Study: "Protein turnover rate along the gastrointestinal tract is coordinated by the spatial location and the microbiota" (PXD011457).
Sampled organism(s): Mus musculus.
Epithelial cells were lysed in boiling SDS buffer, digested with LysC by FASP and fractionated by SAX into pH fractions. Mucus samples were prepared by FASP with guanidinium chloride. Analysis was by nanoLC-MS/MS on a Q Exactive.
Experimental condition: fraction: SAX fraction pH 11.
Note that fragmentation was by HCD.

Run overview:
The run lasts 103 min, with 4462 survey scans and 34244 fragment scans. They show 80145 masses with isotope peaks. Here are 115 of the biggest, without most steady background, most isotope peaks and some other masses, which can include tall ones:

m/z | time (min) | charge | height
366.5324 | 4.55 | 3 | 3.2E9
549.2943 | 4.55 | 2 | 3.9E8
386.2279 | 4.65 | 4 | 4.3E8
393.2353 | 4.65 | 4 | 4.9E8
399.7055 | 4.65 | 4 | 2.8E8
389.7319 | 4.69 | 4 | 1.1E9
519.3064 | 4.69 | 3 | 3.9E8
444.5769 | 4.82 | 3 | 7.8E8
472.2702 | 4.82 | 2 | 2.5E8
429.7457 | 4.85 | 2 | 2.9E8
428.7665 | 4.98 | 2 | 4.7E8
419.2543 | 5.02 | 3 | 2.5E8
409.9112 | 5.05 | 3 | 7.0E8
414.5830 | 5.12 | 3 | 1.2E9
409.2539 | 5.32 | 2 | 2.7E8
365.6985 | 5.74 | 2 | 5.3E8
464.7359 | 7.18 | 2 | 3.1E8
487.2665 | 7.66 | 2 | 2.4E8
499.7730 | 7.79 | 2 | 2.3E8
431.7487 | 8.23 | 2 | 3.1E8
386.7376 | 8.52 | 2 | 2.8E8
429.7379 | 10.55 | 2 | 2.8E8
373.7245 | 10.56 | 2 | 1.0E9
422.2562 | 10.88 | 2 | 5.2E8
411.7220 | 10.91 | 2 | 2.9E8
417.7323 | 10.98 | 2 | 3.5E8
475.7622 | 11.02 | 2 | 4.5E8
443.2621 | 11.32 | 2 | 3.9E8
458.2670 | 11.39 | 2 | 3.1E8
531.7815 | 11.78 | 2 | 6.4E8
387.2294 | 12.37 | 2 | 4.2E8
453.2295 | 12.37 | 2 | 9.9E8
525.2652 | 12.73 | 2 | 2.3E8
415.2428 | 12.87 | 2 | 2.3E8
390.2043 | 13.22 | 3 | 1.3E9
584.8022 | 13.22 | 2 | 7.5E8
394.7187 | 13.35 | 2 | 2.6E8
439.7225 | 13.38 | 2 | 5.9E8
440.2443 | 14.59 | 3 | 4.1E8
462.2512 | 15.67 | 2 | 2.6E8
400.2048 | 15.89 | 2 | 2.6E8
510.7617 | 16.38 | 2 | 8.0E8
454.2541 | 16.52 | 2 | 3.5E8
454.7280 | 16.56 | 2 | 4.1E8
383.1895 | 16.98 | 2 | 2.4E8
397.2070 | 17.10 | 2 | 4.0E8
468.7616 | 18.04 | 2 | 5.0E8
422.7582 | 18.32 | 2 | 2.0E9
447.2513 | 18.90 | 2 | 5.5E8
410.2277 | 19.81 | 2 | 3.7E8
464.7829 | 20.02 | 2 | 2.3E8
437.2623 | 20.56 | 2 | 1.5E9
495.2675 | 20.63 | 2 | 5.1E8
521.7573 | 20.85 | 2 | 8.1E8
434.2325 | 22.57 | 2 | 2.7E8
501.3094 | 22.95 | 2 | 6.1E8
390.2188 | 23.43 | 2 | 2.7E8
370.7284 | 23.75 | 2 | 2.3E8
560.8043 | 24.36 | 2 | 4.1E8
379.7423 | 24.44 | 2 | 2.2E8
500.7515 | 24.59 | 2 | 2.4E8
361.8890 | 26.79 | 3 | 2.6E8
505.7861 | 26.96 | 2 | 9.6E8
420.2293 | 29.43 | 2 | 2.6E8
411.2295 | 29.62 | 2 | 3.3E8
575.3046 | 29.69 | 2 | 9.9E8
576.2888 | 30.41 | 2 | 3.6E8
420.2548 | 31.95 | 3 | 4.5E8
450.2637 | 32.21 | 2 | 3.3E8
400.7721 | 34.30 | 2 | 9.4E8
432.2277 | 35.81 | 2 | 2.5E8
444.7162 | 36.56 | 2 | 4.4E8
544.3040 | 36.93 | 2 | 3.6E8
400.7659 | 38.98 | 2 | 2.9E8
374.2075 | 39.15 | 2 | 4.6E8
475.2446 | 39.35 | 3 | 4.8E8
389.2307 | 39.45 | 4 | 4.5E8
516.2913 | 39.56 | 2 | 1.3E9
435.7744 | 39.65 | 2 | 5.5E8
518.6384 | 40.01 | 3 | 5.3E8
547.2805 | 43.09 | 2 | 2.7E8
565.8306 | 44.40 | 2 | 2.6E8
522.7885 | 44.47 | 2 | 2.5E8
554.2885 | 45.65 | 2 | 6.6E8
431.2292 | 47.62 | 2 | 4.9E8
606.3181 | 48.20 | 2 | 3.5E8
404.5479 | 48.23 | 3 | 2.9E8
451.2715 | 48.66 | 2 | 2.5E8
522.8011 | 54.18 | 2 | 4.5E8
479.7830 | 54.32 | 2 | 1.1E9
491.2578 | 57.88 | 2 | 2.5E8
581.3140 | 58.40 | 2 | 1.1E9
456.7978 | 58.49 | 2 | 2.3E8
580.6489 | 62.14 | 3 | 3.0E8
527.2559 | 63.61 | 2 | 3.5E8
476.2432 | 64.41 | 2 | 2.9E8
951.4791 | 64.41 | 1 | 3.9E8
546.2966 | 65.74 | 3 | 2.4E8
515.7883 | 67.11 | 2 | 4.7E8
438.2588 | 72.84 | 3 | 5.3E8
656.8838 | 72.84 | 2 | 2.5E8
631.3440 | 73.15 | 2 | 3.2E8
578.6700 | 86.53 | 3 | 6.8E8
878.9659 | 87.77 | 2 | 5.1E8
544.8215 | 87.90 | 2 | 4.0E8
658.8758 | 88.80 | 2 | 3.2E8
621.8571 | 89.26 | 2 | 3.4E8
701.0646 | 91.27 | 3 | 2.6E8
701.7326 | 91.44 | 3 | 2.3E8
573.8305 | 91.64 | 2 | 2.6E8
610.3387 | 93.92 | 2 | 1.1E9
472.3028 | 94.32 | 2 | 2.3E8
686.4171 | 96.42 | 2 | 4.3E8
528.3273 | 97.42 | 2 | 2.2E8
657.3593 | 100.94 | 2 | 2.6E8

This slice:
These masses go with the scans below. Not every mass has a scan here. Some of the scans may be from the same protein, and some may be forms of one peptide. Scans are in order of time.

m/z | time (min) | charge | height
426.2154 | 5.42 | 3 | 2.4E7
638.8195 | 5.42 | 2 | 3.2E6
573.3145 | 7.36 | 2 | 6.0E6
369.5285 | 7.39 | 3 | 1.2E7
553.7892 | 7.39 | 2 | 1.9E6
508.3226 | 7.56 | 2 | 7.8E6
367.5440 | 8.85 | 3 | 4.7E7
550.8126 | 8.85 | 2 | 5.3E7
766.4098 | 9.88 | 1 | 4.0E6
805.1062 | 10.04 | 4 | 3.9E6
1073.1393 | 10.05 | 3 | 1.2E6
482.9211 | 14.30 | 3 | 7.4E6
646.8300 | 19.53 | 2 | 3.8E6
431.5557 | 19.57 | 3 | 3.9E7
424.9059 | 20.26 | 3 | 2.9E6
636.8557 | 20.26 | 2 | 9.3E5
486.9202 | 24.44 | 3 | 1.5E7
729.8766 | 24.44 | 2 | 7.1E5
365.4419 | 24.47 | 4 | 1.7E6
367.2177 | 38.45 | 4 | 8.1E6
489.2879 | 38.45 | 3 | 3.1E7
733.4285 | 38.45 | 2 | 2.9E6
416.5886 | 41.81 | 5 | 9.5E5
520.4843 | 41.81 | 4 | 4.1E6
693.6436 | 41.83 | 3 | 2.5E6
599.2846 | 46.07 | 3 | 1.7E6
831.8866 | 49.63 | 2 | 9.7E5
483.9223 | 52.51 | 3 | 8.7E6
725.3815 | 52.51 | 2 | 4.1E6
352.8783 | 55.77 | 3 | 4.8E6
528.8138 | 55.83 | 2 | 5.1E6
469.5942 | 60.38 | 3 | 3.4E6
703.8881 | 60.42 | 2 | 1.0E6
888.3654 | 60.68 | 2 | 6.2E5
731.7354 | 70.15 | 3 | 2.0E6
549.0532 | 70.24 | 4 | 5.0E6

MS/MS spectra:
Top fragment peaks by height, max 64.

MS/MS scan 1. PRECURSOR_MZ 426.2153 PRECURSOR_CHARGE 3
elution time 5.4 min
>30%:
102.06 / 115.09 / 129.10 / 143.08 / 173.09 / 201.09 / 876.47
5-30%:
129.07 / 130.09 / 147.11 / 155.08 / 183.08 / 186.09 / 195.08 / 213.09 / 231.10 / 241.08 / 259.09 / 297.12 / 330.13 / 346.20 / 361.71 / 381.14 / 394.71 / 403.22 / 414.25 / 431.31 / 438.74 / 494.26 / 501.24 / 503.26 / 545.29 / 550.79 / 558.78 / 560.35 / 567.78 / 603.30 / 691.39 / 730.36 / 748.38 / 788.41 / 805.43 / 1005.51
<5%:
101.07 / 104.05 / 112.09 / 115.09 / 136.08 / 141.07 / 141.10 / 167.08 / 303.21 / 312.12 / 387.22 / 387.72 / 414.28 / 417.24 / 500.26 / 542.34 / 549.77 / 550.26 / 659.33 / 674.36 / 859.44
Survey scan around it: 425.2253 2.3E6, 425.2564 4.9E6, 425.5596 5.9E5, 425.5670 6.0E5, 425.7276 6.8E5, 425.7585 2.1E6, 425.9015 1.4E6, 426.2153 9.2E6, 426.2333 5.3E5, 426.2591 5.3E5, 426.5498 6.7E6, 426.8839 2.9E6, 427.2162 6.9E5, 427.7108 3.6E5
Hits:
- AAEEANMERKK (very high)
Source protein: LIM domain and actin-binding protein 1 (Lima1, Q9ERG0)
Explained peaks: imm. E (102.06) | imm. M (104.05) | imm. R-NH3 (112.09) | a2+ (115.09) | y1-H2O+ (129.10) | y1-NH3+ (130.09) | b2+ (143.08) | y1+ (147.11) | int. AE-CO (173.09) | int. AE-H2O (183.08) | int. AN (186.09) | int. AE (201.09) | int. EE-CO (231.10) | int. EE-H2O (241.08) | int. EE (259.09) | int. AEE-H2O (312.12) | int. AEE (330.13) | y5++ (346.20) | y6-NH3++ (394.71) | y6++ (403.22) | int. ERK (414.25) | y3-NH3+ (414.28) | y3+ (431.31) | y7++ (438.74) | y8-H2O++ (494.26) | y8++ (503.26) | y4-H2O+ (542.34) | int. MERK (545.29) | y9-H2O++ (558.78) | y4+ (560.35) | y9++ (567.78) | y10++ (603.30) | y5-NH3+ (674.36) | y5+ (691.39) | y6-NH3+ (788.41) | y6+ (805.43) | y7-NH3+ (859.44) | y7+ (876.47) | y8+ (1005.51)

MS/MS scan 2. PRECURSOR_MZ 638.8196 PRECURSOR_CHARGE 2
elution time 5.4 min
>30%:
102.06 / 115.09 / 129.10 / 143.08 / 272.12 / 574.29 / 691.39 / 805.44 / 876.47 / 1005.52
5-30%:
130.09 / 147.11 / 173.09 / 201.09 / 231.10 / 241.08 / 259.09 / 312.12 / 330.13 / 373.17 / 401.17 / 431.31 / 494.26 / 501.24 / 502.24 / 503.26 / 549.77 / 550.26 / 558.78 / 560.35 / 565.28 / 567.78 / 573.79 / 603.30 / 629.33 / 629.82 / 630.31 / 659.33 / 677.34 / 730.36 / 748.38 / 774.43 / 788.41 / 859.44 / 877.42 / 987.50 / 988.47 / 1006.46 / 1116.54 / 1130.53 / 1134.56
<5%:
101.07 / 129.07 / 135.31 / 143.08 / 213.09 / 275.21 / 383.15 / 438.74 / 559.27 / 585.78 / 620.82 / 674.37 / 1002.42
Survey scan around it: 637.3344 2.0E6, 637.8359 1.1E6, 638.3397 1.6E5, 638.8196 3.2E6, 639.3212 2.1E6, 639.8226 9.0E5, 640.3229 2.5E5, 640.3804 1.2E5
Same neutral mass as scan 1, in a different charge state and at about the same time. Shared peaks include that scan's y5+, y6+, y7+, y7++, y8+, y8++, y9++ and y10++.
Hits:
- AAEEANMERKK (very high)
Source protein: LIM domain and actin-binding protein 1 (Lima1, Q9ERG0)
Explained peaks: imm. E (102.06) | a2+ (115.09) | y1-H2O+ (129.10) | y1-NH3+ (130.09) | b2+ (143.08) | y1+ (147.11) | int. AE-CO (173.09) | int. AE (201.09) | int. EE-CO (231.10) | int. EE-H2O (241.08) | int. EE (259.09) | b3+ (272.12) | y2+ (275.21) | int. AEE-H2O (312.12) | int. AEE (330.13) | a4+ (373.17) | b4-H2O+ (383.15) | b4+ (401.17) | y3+ (431.31) | y7++ (438.74) | y8-H2O++ (494.26) | y8++ (503.26) | y9-H2O++ (558.78) | y9-NH3++ (559.27) | y4+ (560.35) | y9++ (567.78) | y10++ (603.30) | parent-NH3++ (630.31) | y5-NH3+ (674.37) | y5+ (691.39) | y6-NH3+ (788.41) | y6+ (805.44) | y7-NH3+ (859.44) | y7+ (876.47) | y8-H2O+ (987.50) | b9+ (1002.42) | y8+ (1005.52) | y9-H2O+ (1116.54) | b10+ (1130.53) | y9+ (1134.56)

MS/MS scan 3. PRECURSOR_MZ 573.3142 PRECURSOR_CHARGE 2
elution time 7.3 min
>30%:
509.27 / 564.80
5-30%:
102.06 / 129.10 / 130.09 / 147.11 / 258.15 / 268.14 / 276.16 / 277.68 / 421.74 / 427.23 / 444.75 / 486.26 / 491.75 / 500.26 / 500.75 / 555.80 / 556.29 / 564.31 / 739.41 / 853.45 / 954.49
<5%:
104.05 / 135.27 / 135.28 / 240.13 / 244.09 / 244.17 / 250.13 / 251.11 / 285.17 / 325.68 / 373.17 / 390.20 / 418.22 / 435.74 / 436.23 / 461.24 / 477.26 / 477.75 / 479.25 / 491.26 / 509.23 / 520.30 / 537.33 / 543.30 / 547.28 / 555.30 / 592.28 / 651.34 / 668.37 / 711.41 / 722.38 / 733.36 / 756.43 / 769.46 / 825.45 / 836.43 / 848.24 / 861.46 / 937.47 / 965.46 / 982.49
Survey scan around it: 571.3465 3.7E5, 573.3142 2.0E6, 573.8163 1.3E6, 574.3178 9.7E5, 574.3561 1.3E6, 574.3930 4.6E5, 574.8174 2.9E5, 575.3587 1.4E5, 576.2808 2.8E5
Hits:
- QRIRMANEK (very high)
Source protein: Stress-associated endoplasmic reticulum protein 1 (Serp1, Q9Z1W5) (or a close relative)
Explained peaks: imm. E (102.06) | imm. M (104.05) | y1-H2O+ (129.10) | y1-NH3+ (130.09) | y1+ (147.11) | int. NE (244.09) | y2-H2O+ (258.15) | b2-NH3+ (268.14) | y2+ (276.16) | b4++ (277.68) | b2+ (285.17) | y3-NH3+ (373.17) | y3+ (390.20) | b7-NH3++ (427.23) | b7++ (435.74) | y4+ (461.24) | b8-H2O++ (491.26) | b8-NH3++ (491.75) | b8++ (500.26) | b4-NH3+ (537.33) | parent-H2O++ (564.31) | parent-NH3++ (564.80) | y5+ (592.28) | b5-NH3+ (668.37) | b6-NH3+ (739.41) | b6+ (756.43) | b7-NH3+ (853.45) | y7+ (861.46) | b8-NH3+ (982.49)

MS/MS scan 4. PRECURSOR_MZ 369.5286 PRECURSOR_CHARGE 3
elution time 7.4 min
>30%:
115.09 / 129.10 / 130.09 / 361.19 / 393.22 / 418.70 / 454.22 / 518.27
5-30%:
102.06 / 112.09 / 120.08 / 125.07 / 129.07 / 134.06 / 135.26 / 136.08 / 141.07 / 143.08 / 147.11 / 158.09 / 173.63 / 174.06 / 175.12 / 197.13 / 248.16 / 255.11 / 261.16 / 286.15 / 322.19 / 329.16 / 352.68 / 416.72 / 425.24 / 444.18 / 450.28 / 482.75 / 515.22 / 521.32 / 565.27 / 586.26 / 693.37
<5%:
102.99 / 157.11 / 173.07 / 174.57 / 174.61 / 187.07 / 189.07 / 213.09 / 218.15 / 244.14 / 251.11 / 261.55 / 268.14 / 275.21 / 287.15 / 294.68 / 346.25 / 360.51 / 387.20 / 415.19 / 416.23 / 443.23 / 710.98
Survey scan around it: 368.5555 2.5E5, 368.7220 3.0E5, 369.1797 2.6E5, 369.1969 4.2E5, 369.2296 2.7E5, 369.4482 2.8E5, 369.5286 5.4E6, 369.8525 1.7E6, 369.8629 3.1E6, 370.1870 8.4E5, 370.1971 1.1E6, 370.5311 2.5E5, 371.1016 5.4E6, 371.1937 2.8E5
Hits:
- AADRGDAFRK (very high)
Source protein: Small ribosomal subunit protein uS5m (Mrps5, Q99N87)
Explained peaks: imm. R-NH3 (112.09) | a2+ (115.09) | imm. F (120.08) | b2-H2O+ (125.07) | y1-H2O+ (129.10) | y1-NH3+ (130.09) | b2+ (143.08) | y1+ (147.11) | y4++ (261.16) | b7++ (329.16) | y7-H2O++ (416.23) | y7-NH3++ (416.72) | y7++ (425.24) | int. DRGD (444.18) | y3+ (450.28) | y8++ (482.75) | y9++ (518.27) | y4+ (521.32) | b6+ (586.26) | y6+ (693.37)

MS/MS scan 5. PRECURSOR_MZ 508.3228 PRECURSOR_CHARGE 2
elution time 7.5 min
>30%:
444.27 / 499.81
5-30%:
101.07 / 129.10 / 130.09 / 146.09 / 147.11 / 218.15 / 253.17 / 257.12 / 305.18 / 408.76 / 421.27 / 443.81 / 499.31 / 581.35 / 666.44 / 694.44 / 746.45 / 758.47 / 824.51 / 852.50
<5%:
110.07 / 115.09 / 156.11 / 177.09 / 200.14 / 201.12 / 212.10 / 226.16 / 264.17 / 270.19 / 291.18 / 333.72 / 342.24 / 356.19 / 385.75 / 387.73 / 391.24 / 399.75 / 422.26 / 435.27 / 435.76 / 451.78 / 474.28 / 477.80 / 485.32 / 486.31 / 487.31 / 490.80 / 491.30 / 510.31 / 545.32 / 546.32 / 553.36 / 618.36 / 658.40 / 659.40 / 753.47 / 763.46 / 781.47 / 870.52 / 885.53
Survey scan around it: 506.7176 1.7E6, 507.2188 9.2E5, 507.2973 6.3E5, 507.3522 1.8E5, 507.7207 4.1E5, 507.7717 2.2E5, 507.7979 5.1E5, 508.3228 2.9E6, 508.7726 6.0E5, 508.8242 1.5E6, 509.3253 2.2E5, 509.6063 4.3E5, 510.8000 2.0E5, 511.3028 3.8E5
Hits:
- IRTRAISAK (very high)
Source protein: ATP-dependent RNA helicase A (Dhx9, O70133)
Explained peaks: y1-H2O+ (129.10) | y1-NH3+ (130.09) | y1+ (147.11) | y2-H2O+ (200.14) | y2-NH3+ (201.12) | y2+ (218.15) | b2-NH3+ (253.17) | b4++ (264.17) | b2+ (270.19) | b5-NH3++ (291.18) | y3+ (305.18) | b7-NH3++ (391.24) | b7++ (399.75) | b8++ (435.27) | y8++ (451.78) | parent-H2O++ (499.31) | parent-NH3++ (499.81) | b4-NH3+ (510.31) | b5-NH3+ (581.35) | b6-NH3+ (694.44) | y7+ (746.45) | b7-NH3+ (781.47) | b8-NH3+ (852.50) | y8-NH3+ (885.53)

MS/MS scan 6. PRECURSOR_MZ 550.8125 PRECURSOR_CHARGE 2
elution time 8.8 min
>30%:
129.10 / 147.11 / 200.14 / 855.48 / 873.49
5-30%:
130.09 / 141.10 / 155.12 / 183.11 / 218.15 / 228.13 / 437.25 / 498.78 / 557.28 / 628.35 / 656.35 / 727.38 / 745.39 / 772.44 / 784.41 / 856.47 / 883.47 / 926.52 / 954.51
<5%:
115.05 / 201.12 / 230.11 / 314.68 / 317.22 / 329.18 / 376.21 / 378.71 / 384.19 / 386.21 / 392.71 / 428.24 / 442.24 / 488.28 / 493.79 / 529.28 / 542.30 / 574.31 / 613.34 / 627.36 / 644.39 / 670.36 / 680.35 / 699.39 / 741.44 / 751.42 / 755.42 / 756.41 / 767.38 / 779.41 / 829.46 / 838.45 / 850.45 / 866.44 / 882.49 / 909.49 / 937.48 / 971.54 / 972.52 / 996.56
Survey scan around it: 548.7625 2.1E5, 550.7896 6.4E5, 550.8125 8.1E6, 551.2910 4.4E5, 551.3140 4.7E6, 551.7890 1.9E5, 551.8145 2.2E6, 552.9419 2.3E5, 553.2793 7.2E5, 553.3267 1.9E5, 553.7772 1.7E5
Hits:
- NITQRGNVAK (very high)
Source protein: Stress-associated endoplasmic reticulum protein 1 (Serp1, Q9Z1W5) (or a close relative)
Explained peaks: y1-H2O+ (129.10) | y1-NH3+ (130.09) | y1+ (147.11) | a2+ (200.14) | y2-NH3+ (201.12) | y2+ (218.15) | b2+ (228.13) | int. TQ (230.11) | y3+ (317.22) | b3+ (329.18) | b7-NH3++ (384.19) | int. TQR (386.21) | b7++ (392.71) | y8-H2O++ (428.24) | y8++ (437.25) | b8++ (442.24) | y5+ (488.28) | y9++ (493.79) | parent-NH3++ (542.30) | b5+ (613.34) | y6-NH3+ (627.36) | b6+ (670.36) | y7-NH3+ (755.42) | a7+ (756.41) | b7-NH3+ (767.38) | y7+ (772.44) | b7+ (784.41) | y8-H2O+ (855.48) | y8-NH3+ (856.47) | b8-NH3+ (866.44) | y8+ (873.49) | b8+ (883.47) | a9+ (926.52) | b9-NH3+ (937.48) | b9+ (954.51)

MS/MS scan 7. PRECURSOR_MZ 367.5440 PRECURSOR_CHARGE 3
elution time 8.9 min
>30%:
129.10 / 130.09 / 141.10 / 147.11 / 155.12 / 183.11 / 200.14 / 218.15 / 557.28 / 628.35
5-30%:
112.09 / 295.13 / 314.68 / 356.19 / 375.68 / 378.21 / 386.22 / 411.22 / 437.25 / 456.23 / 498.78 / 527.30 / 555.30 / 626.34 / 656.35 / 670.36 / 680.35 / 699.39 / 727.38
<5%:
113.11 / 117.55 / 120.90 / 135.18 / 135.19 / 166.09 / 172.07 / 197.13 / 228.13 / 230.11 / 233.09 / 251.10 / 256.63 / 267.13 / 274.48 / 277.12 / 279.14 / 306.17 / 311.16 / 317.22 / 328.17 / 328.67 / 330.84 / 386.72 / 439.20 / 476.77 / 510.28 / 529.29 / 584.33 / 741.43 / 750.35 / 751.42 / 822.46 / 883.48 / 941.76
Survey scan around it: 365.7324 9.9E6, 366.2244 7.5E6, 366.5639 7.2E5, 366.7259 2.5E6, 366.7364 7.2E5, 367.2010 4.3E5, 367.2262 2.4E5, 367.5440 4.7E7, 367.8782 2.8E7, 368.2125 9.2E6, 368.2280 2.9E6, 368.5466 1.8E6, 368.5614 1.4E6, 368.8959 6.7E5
The same neutral mass as scan 6, at another charge and at about the same time. Recurring here: scan 6's b2+, b6+, b8+, y1+, y2+, y3+ and y8++.
Hits:
- NITQRGNVAK (very high)
Source protein: Stress-associated endoplasmic reticulum protein 1 (Serp1, Q9Z1W5) (or a close relative)
Explained peaks: imm. R-NH3 (112.09) | y1-H2O+ (129.10) | y1-NH3+ (130.09) | y1+ (147.11) | a2+ (200.14) | y2+ (218.15) | b2+ (228.13) | y3+ (317.22) | int. RGN (328.17) | y7-NH3++ (378.21) | int. TQR (386.22) | y7++ (386.72) | y8++ (437.25) | int. QRGN (456.23) | b6+ (670.36) | b8+ (883.48)

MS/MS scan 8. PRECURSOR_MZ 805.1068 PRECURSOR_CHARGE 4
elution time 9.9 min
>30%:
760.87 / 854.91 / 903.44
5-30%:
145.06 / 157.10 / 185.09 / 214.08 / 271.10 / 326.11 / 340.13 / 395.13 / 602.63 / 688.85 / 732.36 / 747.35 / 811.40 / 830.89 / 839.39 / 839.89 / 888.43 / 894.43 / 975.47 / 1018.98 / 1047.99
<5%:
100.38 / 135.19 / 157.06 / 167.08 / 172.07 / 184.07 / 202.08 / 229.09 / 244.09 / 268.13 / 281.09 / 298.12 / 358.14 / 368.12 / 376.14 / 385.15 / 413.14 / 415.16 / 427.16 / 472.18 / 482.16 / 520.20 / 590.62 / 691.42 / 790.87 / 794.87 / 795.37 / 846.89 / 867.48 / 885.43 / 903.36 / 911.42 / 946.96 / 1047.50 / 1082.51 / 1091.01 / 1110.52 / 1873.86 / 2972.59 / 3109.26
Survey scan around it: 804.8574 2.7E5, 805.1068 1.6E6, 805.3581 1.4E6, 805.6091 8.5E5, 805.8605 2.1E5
Hits:
- GGGGNSSSSGSGSGSGSGSPSTGSSGSSSSPGARREAK isolated at M+1 (high)
Source protein: Aspartyl/asparaginyl beta-hydroxylase (Asph, Q8BSY0)
Explained peaks: int. SG (145.06) | int. SP-CO (157.10) | int. SP-H2O (167.08) | b3+ (172.07) | int. NS-H2O (184.07) | int. SP (185.09) | int. NS (202.08) | b4+ (229.09) | b5-NH3+ (326.11) | int. NSSS (376.14) | b6-NH3+ (413.14) | y19+++ (602.63) | y14++ (688.85) | y15++ (732.36) | y16++ (760.87) | y17++ (811.40) | y18++ (854.91) | y8-NH3+ (867.48) | y19-H2O++ (894.43) | y19++ (903.44) | y20++ (946.96) | y21++ (975.47) | y22++ (1018.98) | y23++ (1047.50) | y23++ isotope (1047.99) | y24-NH3++ (1082.51) | y24++ (1091.01) | y25-H2O++ (1110.52)

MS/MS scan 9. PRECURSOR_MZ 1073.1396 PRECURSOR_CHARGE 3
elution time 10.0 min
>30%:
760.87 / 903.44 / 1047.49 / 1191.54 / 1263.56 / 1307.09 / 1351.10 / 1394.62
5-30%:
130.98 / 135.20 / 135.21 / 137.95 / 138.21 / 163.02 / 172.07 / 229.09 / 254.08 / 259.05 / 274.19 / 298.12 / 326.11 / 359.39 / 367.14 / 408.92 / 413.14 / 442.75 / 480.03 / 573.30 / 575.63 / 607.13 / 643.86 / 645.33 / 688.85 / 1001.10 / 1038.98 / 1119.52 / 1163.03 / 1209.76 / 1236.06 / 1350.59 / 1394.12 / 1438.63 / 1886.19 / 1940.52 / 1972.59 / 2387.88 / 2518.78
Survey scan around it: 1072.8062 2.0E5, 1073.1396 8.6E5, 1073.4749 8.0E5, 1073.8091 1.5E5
Hits:
- GGGGNSSSSGSGSGSGSGSPSTGSSGSSSSPGARREAK isolated at M+1 (high)
Source protein: Aspartyl/asparaginyl beta-hydroxylase (Asph, Q8BSY0)
Explained peaks: b3+ (172.07) | b4+ (229.09) | b5-NH3+ (326.11) | b6-NH3+ (413.14) | y8++ (442.75) | y11++ (573.30) | y13++ (645.33) | y14++ (688.85) | y16++ (760.87) | y19++ (903.44) | y23-NH3++ (1038.98) | y23++ (1047.49) | y25++ (1119.52) | y26++ (1163.03) | y27++ (1191.54) | y29++ (1263.56) | y30++ (1307.09) | y31++ (1350.59) | y31++ isotope (1351.10) | y32++ (1394.12) | y32++ isotope (1394.62)

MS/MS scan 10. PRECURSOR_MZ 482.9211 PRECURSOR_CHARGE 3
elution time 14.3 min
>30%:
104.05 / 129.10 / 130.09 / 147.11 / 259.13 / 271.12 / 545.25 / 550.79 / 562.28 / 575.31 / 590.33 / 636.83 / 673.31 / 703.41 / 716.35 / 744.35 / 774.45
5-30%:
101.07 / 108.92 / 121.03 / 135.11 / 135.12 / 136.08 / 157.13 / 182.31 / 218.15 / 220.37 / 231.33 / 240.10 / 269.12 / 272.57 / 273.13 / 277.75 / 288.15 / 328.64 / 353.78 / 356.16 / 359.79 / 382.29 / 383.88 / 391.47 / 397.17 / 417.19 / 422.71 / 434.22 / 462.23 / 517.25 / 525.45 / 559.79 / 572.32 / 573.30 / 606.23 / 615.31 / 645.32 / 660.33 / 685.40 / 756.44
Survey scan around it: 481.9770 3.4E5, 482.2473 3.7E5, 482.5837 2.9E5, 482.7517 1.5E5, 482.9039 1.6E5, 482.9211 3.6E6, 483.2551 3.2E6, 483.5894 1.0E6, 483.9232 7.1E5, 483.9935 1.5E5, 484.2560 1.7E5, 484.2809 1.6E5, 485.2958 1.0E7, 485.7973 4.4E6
Hits:
- MREQQALSREAK (very high)
Source protein: Procollagen galactosyltransferase 1 (Colgalt1, Q8K297)
Explained peaks: imm. Q (101.07) | imm. M (104.05) | y1-H2O+ (129.10) | y1-NH3+ (130.09) | y1+ (147.11) | y2+ (218.15) | b2-NH3+ (271.12) | b4++ (273.13) | b2+ (288.15) | b5-NH3++ (328.64) | b3+ (417.19) | a4+ (517.25) | b4+ (545.25) | b9++ (550.79) | y5-H2O+ (572.32) | y5-NH3+ (573.30) | y5+ (590.33) | b10++ (615.31) | a5+ (645.32) | b5+ (673.31) | y6-H2O+ (685.40) | y6+ (703.41) | a6+ (716.35) | b6+ (744.35) | y7-H2O+ (756.44) | y7+ (774.45)

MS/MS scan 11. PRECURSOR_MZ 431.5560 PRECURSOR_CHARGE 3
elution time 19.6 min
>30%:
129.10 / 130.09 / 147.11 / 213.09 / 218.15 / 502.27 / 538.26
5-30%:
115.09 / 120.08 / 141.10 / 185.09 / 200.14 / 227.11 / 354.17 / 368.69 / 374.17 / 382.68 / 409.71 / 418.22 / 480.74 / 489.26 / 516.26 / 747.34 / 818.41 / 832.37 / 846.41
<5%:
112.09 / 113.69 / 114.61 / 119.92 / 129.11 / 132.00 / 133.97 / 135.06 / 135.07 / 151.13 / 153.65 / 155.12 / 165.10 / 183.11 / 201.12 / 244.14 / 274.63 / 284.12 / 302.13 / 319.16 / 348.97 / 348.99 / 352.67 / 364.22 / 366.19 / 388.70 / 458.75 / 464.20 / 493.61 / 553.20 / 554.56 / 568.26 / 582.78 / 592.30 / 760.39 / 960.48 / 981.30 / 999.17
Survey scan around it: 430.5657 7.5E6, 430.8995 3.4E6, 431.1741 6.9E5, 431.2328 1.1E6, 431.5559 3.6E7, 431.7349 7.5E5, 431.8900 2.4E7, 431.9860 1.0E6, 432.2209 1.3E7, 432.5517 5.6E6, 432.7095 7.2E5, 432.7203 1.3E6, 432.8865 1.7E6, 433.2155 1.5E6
Hits:
- SRFC[Carbamidomethyl]RGVPDAK (very high)
Source protein: Large ribosomal subunit protein uL16 (Rpl10, Q6ZWV3) (or a close relative)
Explained peaks: imm. R-NH3 (112.09) | imm. F (120.08) | y1-H2O+ (129.10) | y1-NH3+ (130.09) | y1+ (147.11) | int. PD-CO (185.09) | y2-H2O+ (200.14) | y2-NH3+ (201.12) | int. PD (213.09) | y2+ (218.15) | b2-NH3+ (227.11) | b2+ (244.14) | int. PDA (284.12) | b5++ (354.17) | b6-NH3++ (374.17) | b6++ (382.68) | b8++ (480.74) | y9-H2O++ (516.26) | b9++ (538.26) | b6-NH3+ (747.34) | b7-NH3+ (846.41) | b8+ (960.48)

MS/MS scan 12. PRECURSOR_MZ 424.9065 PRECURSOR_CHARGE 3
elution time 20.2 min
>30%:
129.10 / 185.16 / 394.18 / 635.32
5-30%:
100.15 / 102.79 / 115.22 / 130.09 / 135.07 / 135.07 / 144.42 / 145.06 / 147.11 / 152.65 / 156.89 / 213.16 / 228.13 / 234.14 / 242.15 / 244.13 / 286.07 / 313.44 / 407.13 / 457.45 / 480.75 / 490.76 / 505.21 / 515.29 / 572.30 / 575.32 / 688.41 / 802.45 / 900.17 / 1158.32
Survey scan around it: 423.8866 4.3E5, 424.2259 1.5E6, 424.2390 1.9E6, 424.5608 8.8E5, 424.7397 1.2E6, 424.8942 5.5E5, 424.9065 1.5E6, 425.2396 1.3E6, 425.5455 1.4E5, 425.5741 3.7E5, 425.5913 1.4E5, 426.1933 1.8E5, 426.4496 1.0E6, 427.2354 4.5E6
Hits:
- SGVVQNIGQRSK (very high)
Source protein: Small ribosomal subunit protein uS5m (Mrps5, Q99N87)
Explained peaks: y1-H2O+ (129.10) | y1-NH3+ (130.09) | b2+ (145.06) | y1+ (147.11) | y2+ (234.14) | b3+ (244.13) | y9++ (515.29) | y5+ (575.32) | y6+ (688.41) | y7+ (802.45)

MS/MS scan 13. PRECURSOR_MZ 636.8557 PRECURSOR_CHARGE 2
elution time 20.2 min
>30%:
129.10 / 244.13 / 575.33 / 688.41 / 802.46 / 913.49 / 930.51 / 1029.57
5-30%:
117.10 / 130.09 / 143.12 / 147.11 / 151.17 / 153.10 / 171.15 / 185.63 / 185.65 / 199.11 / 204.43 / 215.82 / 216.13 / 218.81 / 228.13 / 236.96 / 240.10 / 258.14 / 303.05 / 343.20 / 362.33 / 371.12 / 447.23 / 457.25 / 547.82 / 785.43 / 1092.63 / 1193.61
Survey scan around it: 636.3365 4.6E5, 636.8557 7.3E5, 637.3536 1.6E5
Same neutral mass as scan 12, in a different charge state and at about the same time. The peaks in common include that scan's b3+, y1+, y5+, y6+ and y7+.
Hits:
- SGVVQNIGQRSK (very high)
Source protein: Small ribosomal subunit protein uS5m (Mrps5, Q99N87)
Explained peaks: y1-H2O+ (129.10) | y1-NH3+ (130.09) | y1+ (147.11) | a3+ (216.13) | int. VQ (228.13) | b3+ (244.13) | b4+ (343.20) | y8-NH3++ (457.25) | y5+ (575.33) | y6+ (688.41) | y7-NH3+ (785.43) | y7+ (802.46) | y8-NH3+ (913.49) | y8+ (930.51) | y9+ (1029.57)

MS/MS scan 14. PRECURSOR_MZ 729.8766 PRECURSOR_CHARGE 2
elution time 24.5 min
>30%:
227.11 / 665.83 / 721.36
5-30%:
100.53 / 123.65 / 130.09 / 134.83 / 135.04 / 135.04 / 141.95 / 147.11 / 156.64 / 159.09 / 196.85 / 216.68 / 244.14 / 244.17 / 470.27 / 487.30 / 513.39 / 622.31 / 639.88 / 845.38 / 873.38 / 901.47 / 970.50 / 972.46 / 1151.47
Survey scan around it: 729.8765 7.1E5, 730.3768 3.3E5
Hits:
- SRWQGEEVPRSK (high)
Source protein: LIM domain and actin-binding protein 1 (Lima1, Q9ERG0)
Explained peaks: y1-NH3+ (130.09) | y1+ (147.11) | imm. W (159.09) | b2-NH3+ (227.11) | b2+ (244.14) | y4-NH3+ (470.27) | y4+ (487.30) | parent-NH3++ (721.36) | b7+ (873.38) | y8+ (901.47) | b8+ (972.46)

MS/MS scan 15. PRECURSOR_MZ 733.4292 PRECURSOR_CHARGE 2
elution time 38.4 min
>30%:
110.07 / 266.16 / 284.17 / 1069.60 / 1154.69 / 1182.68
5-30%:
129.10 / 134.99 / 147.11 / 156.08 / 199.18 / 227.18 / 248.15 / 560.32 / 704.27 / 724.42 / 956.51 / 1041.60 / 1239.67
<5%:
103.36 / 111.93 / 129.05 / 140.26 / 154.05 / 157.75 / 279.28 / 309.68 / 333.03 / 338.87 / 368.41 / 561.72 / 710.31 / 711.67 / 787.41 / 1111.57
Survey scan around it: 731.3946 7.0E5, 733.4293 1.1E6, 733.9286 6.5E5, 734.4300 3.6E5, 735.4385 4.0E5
Hits:
- ILTTEGRNALIHK (high)
Source protein: ATP-dependent RNA helicase A (Dhx9, O70133)
Explained peaks: imm. H (110.07) | y1-H2O+ (129.10) | y1+ (147.11) | a2+ (199.18) | b2+ (227.18) | y2-H2O+ (266.16) | y2+ (284.17) | parent-H2O++ (724.42) | b9+ (956.51) | a10+ (1041.60) | b10+ (1069.60) | a11+ (1154.69) | b11+ (1182.68) | y11+ (1239.67)

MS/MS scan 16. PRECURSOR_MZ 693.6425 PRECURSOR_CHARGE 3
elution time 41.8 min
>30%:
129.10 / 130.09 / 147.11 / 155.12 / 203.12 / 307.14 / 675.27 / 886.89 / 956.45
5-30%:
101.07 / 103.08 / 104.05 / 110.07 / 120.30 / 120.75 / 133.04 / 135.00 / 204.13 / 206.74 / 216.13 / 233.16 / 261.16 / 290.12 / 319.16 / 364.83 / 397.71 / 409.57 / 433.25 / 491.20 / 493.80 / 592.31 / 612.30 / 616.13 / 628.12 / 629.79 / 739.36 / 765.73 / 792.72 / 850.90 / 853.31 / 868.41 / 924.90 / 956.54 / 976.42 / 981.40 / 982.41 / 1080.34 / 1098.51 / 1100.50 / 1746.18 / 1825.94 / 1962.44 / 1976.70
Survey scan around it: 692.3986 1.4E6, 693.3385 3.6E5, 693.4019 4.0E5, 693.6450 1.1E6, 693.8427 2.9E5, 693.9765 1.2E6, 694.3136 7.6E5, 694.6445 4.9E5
Hits:
- VMSQRHMIDGRWC[Carbamidomethyl]DC[Carbamidomethyl]K (high)
Source protein: TAR DNA-binding protein 43 (Tardbp, Q921F2)
Explained peaks: imm. Q (101.07) | imm. M (104.05) | imm. H (110.07) | y1-H2O+ (129.10) | y1-NH3+ (130.09) | imm. C(cam) (133.04) | y1+ (147.11) | a2+ (203.12) | y2-NH3+ (290.12) | y2+ (307.14) | y7++ (491.20) | b6+ (739.36) | b14++ (886.89) | y14++ (924.90) | y7+ (981.40) | y7+ isotope (982.41) | b9+ (1098.51)

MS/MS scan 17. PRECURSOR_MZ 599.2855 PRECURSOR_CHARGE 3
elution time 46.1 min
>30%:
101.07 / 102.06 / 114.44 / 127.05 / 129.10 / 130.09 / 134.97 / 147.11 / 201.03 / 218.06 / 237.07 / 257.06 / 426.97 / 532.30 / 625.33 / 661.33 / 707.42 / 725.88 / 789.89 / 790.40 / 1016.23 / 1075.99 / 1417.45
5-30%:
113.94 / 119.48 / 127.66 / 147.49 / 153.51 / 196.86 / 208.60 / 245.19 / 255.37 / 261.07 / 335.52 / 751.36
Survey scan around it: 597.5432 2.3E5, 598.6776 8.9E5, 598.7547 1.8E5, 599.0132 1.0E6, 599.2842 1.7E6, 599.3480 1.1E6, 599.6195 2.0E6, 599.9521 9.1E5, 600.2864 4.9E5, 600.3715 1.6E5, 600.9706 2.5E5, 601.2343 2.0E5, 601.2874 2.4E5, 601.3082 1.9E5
Hits:
- GC[Carbamidomethyl]EAEADRAEVSRFAK (high)
Source protein: RRP12-like protein (Rrp12, Q6P5B0)
Explained peaks: imm. E (102.06) | y1-H2O+ (129.10) | y1-NH3+ (130.09) | y1+ (147.11) | b2+ (218.06) | y9++ (532.30) | y11++ (625.33) | y6+ (707.42) | y14++ (789.89) | y14++ isotope (790.40)

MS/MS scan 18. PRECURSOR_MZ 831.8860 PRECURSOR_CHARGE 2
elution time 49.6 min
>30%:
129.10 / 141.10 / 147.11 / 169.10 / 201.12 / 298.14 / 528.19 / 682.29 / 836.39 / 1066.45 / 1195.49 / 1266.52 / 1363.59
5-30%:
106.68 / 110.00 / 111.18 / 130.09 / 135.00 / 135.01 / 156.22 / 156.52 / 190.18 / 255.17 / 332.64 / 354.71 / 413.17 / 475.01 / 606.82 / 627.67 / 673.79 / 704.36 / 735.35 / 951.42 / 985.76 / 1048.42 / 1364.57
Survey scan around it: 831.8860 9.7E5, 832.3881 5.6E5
Hits:
- LSVPAEDDTC[Carbamidomethyl]NSQVK (very high)
Source protein: LIM domain and actin-binding protein 1 (Lima1, Q9ERG0)
Explained peaks: y1-H2O+ (129.10) | y1-NH3+ (130.09) | int. PA-CO (141.10) | y1+ (147.11) | int. PA (169.10) | b2+ (201.12) | int. PAE (298.14) | int. PAED (413.17) | int. PAEDD (528.19) | y12-NH3++ (673.79) | y12++ (682.29) | y6+ (735.35) | y7+ (836.39) | y8+ (951.42) | y9+ (1066.45) | y10+ (1195.49) | y11+ (1266.52) | y12+ (1363.59)

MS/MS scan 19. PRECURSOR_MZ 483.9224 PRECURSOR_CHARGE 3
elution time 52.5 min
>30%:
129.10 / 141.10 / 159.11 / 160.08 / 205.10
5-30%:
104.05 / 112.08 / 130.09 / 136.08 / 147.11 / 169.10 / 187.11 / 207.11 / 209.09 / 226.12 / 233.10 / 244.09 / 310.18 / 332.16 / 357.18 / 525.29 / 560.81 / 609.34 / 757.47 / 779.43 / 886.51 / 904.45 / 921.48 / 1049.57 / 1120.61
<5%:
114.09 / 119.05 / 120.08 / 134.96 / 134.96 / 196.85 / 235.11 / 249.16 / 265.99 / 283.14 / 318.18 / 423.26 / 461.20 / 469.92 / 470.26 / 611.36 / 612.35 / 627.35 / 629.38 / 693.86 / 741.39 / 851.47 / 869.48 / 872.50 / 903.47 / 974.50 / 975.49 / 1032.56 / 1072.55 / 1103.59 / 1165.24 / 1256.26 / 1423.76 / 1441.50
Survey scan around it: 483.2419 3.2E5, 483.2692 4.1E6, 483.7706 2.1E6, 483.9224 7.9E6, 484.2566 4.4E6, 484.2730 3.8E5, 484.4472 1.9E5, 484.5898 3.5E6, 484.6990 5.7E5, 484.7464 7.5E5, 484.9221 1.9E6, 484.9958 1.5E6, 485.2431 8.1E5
Hits:
- MTPAYEIRAVGNK (very high)
Source protein: ATP-dependent RNA helicase A (Dhx9, O70133)
Explained peaks: imm. M (104.05) | y1-H2O+ (129.10) | y1-NH3+ (130.09) | imm. Y (136.08) | y1+ (147.11) | a2+ (205.10) | b2+ (233.10) | y3+ (318.18) | int. PAY (332.16) | y9++ (525.29) | y10++ (560.81) | y11++ (609.34) | y6-NH3+ (627.35) | y7+ (757.47) | y8-NH3+ (869.48) | y8+ (886.51) | y9-NH3+ (1032.56) | y9+ (1049.57) | y10-NH3+ (1103.59) | y10+ (1120.61)

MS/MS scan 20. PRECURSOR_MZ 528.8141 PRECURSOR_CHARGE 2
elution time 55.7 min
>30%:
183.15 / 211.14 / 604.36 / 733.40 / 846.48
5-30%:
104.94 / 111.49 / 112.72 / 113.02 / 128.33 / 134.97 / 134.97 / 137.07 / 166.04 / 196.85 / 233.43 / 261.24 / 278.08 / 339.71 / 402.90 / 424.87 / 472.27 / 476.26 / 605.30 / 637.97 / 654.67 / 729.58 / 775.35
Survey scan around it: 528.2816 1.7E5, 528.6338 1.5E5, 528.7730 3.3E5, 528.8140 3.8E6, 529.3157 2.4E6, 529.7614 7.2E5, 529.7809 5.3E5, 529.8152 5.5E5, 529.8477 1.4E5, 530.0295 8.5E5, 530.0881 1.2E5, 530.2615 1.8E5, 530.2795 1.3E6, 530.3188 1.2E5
Hits:
- LPIEPRFGK (very high)
Source protein: ATP-dependent RNA helicase A (Dhx9, O70133)
Explained peaks: a2+ (183.15) | b2+ (211.14) | y8++ (472.27) | y5+ (604.36) | y6+ (733.40) | y7+ (846.48)

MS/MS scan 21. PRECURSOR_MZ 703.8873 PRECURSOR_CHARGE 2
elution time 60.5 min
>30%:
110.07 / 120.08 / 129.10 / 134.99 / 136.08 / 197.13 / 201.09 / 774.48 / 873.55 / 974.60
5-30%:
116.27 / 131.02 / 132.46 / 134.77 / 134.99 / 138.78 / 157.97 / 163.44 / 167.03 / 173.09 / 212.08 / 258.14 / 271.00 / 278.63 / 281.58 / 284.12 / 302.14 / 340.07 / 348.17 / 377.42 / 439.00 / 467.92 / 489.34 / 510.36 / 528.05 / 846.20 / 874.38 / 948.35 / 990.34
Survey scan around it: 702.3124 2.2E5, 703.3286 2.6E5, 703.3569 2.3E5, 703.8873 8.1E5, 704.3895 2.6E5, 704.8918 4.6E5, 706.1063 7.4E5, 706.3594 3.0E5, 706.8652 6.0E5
Hits:
- AETMTVSSLAIRK (high)
Source protein: Band 4.1-like protein 1 (Epb41l1, Q9Z2H5)
Explained peaks: y1-H2O+ (129.10) | a2+ (173.09) | b2+ (201.09) | b3-H2O+ (284.12) | b3+ (302.14) | y7+ (774.48) | y8+ (873.55) | y9+ (974.60)

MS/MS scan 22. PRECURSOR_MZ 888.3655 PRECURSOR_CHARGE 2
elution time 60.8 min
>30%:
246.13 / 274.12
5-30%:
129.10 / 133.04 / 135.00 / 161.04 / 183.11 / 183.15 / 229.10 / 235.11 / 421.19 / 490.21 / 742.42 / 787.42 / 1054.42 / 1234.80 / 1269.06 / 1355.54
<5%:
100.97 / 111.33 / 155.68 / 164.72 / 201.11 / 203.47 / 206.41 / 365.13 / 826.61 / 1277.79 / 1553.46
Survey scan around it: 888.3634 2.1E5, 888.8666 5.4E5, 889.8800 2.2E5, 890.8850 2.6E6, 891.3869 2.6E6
Hits:
- C[Carbamidomethyl]IFSVDSNC[Carbamidomethyl]QESDSK (low)
Source protein: Cytochrome P450 CYP4F13 (Cyp4f13, Q99N19), if the peptide is right
Explained peaks: y1-H2O+ (129.10) | a1+ (133.04) | int. FS (235.11) | a2+ (246.13) | b2+ (274.12) | b3+ (421.19) | b4-H2O+ (490.21) | y9+ (1054.42) | y12+ (1355.54)

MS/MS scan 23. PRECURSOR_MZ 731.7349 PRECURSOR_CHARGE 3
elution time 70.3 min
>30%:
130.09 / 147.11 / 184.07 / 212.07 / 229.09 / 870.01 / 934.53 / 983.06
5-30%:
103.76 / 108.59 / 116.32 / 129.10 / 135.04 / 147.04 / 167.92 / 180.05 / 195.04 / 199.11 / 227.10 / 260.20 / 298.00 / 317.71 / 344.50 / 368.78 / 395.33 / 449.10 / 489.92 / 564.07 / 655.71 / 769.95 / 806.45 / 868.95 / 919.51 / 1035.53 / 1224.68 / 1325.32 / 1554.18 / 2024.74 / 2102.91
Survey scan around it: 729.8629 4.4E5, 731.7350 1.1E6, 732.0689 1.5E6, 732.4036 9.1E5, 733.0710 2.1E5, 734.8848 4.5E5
Hits:
- NNPESLPQHFRRGTLSVLK (high)
Source protein: LIM domain and actin-binding protein 1 (Lima1, Q9ERG0)
Explained peaks: y1-H2O+ (129.10) | y1-NH3+ (130.09) | y1+ (147.11) | int. PE-CO (199.11) | b2-NH3+ (212.07) | int. PE (227.10) | b2+ (229.09) | y2+ (260.20) | y17+++ (655.71) | y13++ (769.95) | y15++ (870.01) | y16++ (934.53) | y17++ (983.06)

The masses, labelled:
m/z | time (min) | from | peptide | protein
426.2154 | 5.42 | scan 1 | AAEEANMERKK | Lima1
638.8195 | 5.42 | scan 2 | AAEEANMERKK | Lima1
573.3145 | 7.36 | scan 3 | QRIRMANEK | Serp1 (or a close relative)
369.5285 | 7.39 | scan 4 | AADRGDAFRK | Mrps5
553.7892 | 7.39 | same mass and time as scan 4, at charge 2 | AADRGDAFRK | Mrps5
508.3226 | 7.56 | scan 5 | IRTRAISAK | Dhx9
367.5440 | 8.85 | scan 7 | NITQRGNVAK | Serp1 (or a close relative)
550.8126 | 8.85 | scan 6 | NITQRGNVAK | Serp1 (or a close relative)
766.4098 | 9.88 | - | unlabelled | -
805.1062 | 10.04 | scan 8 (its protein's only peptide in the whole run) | GGGGNSSSSGSGSGSGSGSPSTGSSGSSSSPGARREAK isolated at M+1 | Asph (rests on one peptide)
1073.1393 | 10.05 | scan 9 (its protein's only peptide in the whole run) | GGGGNSSSSGSGSGSGSGSPSTGSSGSSSSPGARREAK isolated at M+1 | Asph (rests on one peptide)
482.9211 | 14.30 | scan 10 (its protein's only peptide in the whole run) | MREQQALSREAK | Colgalt1 (rests on one peptide)
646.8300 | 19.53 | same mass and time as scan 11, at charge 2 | SRFC[Carbamidomethyl]RGVPDAK | Rpl10 (or a close relative)
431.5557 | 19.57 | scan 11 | SRFC[Carbamidomethyl]RGVPDAK | Rpl10 (or a close relative)
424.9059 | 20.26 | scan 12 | SGVVQNIGQRSK | Mrps5
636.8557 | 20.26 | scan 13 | SGVVQNIGQRSK | Mrps5
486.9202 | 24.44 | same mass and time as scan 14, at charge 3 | SRWQGEEVPRSK | Lima1
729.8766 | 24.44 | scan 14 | SRWQGEEVPRSK | Lima1
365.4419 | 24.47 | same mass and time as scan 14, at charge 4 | SRWQGEEVPRSK | Lima1
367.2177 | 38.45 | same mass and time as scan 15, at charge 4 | ILTTEGRNALIHK | Dhx9
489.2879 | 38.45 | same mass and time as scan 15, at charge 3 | ILTTEGRNALIHK | Dhx9
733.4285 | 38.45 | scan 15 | ILTTEGRNALIHK | Dhx9
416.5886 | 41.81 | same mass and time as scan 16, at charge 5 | VMSQRHMIDGRWC[Carbamidomethyl]DC[Carbamidomethyl]K | Tardbp
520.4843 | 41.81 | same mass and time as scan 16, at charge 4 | VMSQRHMIDGRWC[Carbamidomethyl]DC[Carbamidomethyl]K | Tardbp
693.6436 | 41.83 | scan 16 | VMSQRHMIDGRWC[Carbamidomethyl]DC[Carbamidomethyl]K | Tardbp
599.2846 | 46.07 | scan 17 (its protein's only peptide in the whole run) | GC[Carbamidomethyl]EAEADRAEVSRFAK | Rrp12 (rests on one peptide)
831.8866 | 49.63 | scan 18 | LSVPAEDDTC[Carbamidomethyl]NSQVK | Lima1
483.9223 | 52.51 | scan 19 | MTPAYEIRAVGNK | Dhx9
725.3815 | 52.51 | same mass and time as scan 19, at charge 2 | MTPAYEIRAVGNK | Dhx9
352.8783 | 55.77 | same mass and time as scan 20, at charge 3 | LPIEPRFGK | Dhx9
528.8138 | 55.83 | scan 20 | LPIEPRFGK | Dhx9
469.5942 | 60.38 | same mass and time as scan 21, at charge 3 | AETMTVSSLAIRK | Epb41l1
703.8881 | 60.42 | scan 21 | AETMTVSSLAIRK | Epb41l1
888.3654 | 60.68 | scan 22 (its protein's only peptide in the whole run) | C[Carbamidomethyl]IFSVDSNC[Carbamidomethyl]QESDSK (uncertain) | Cyp4f13, if the peptide is right (rests on one peptide)
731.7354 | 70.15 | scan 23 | NNPESLPQHFRRGTLSVLK | Lima1
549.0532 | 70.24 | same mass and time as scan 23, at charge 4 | NNPESLPQHFRRGTLSVLK | Lima1

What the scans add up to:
- Scans 1, 2, 14, 18 and 23: 4 peptides of LIM domain and actin-binding protein 1 (Lima1, Q9ERG0). These scans cover residues 44-73, 333-347 and 650-661 of its 753 residues.
- Scans 3, 6 and 7: 2 peptides of Stress-associated endoplasmic reticulum protein 1 (Serp1, Q9Z1W5). These scans cover residues 5-13 and 17-26 of its 66 residues. Each could also come from a close relative.
- Scans 4, 12 and 13: 2 peptides of Small ribosomal subunit protein uS5m (Mrps5, Q99N87). These scans cover residues 153-164 and 263-272 of its 432 residues.
- Scans 5, 15, 19 and 20: 4 peptides of ATP-dependent RNA helicase A (Dhx9, O70133). These scans cover residues 17-29, 860-868, 1014-1026 and 1051-1059 of its 1380 residues.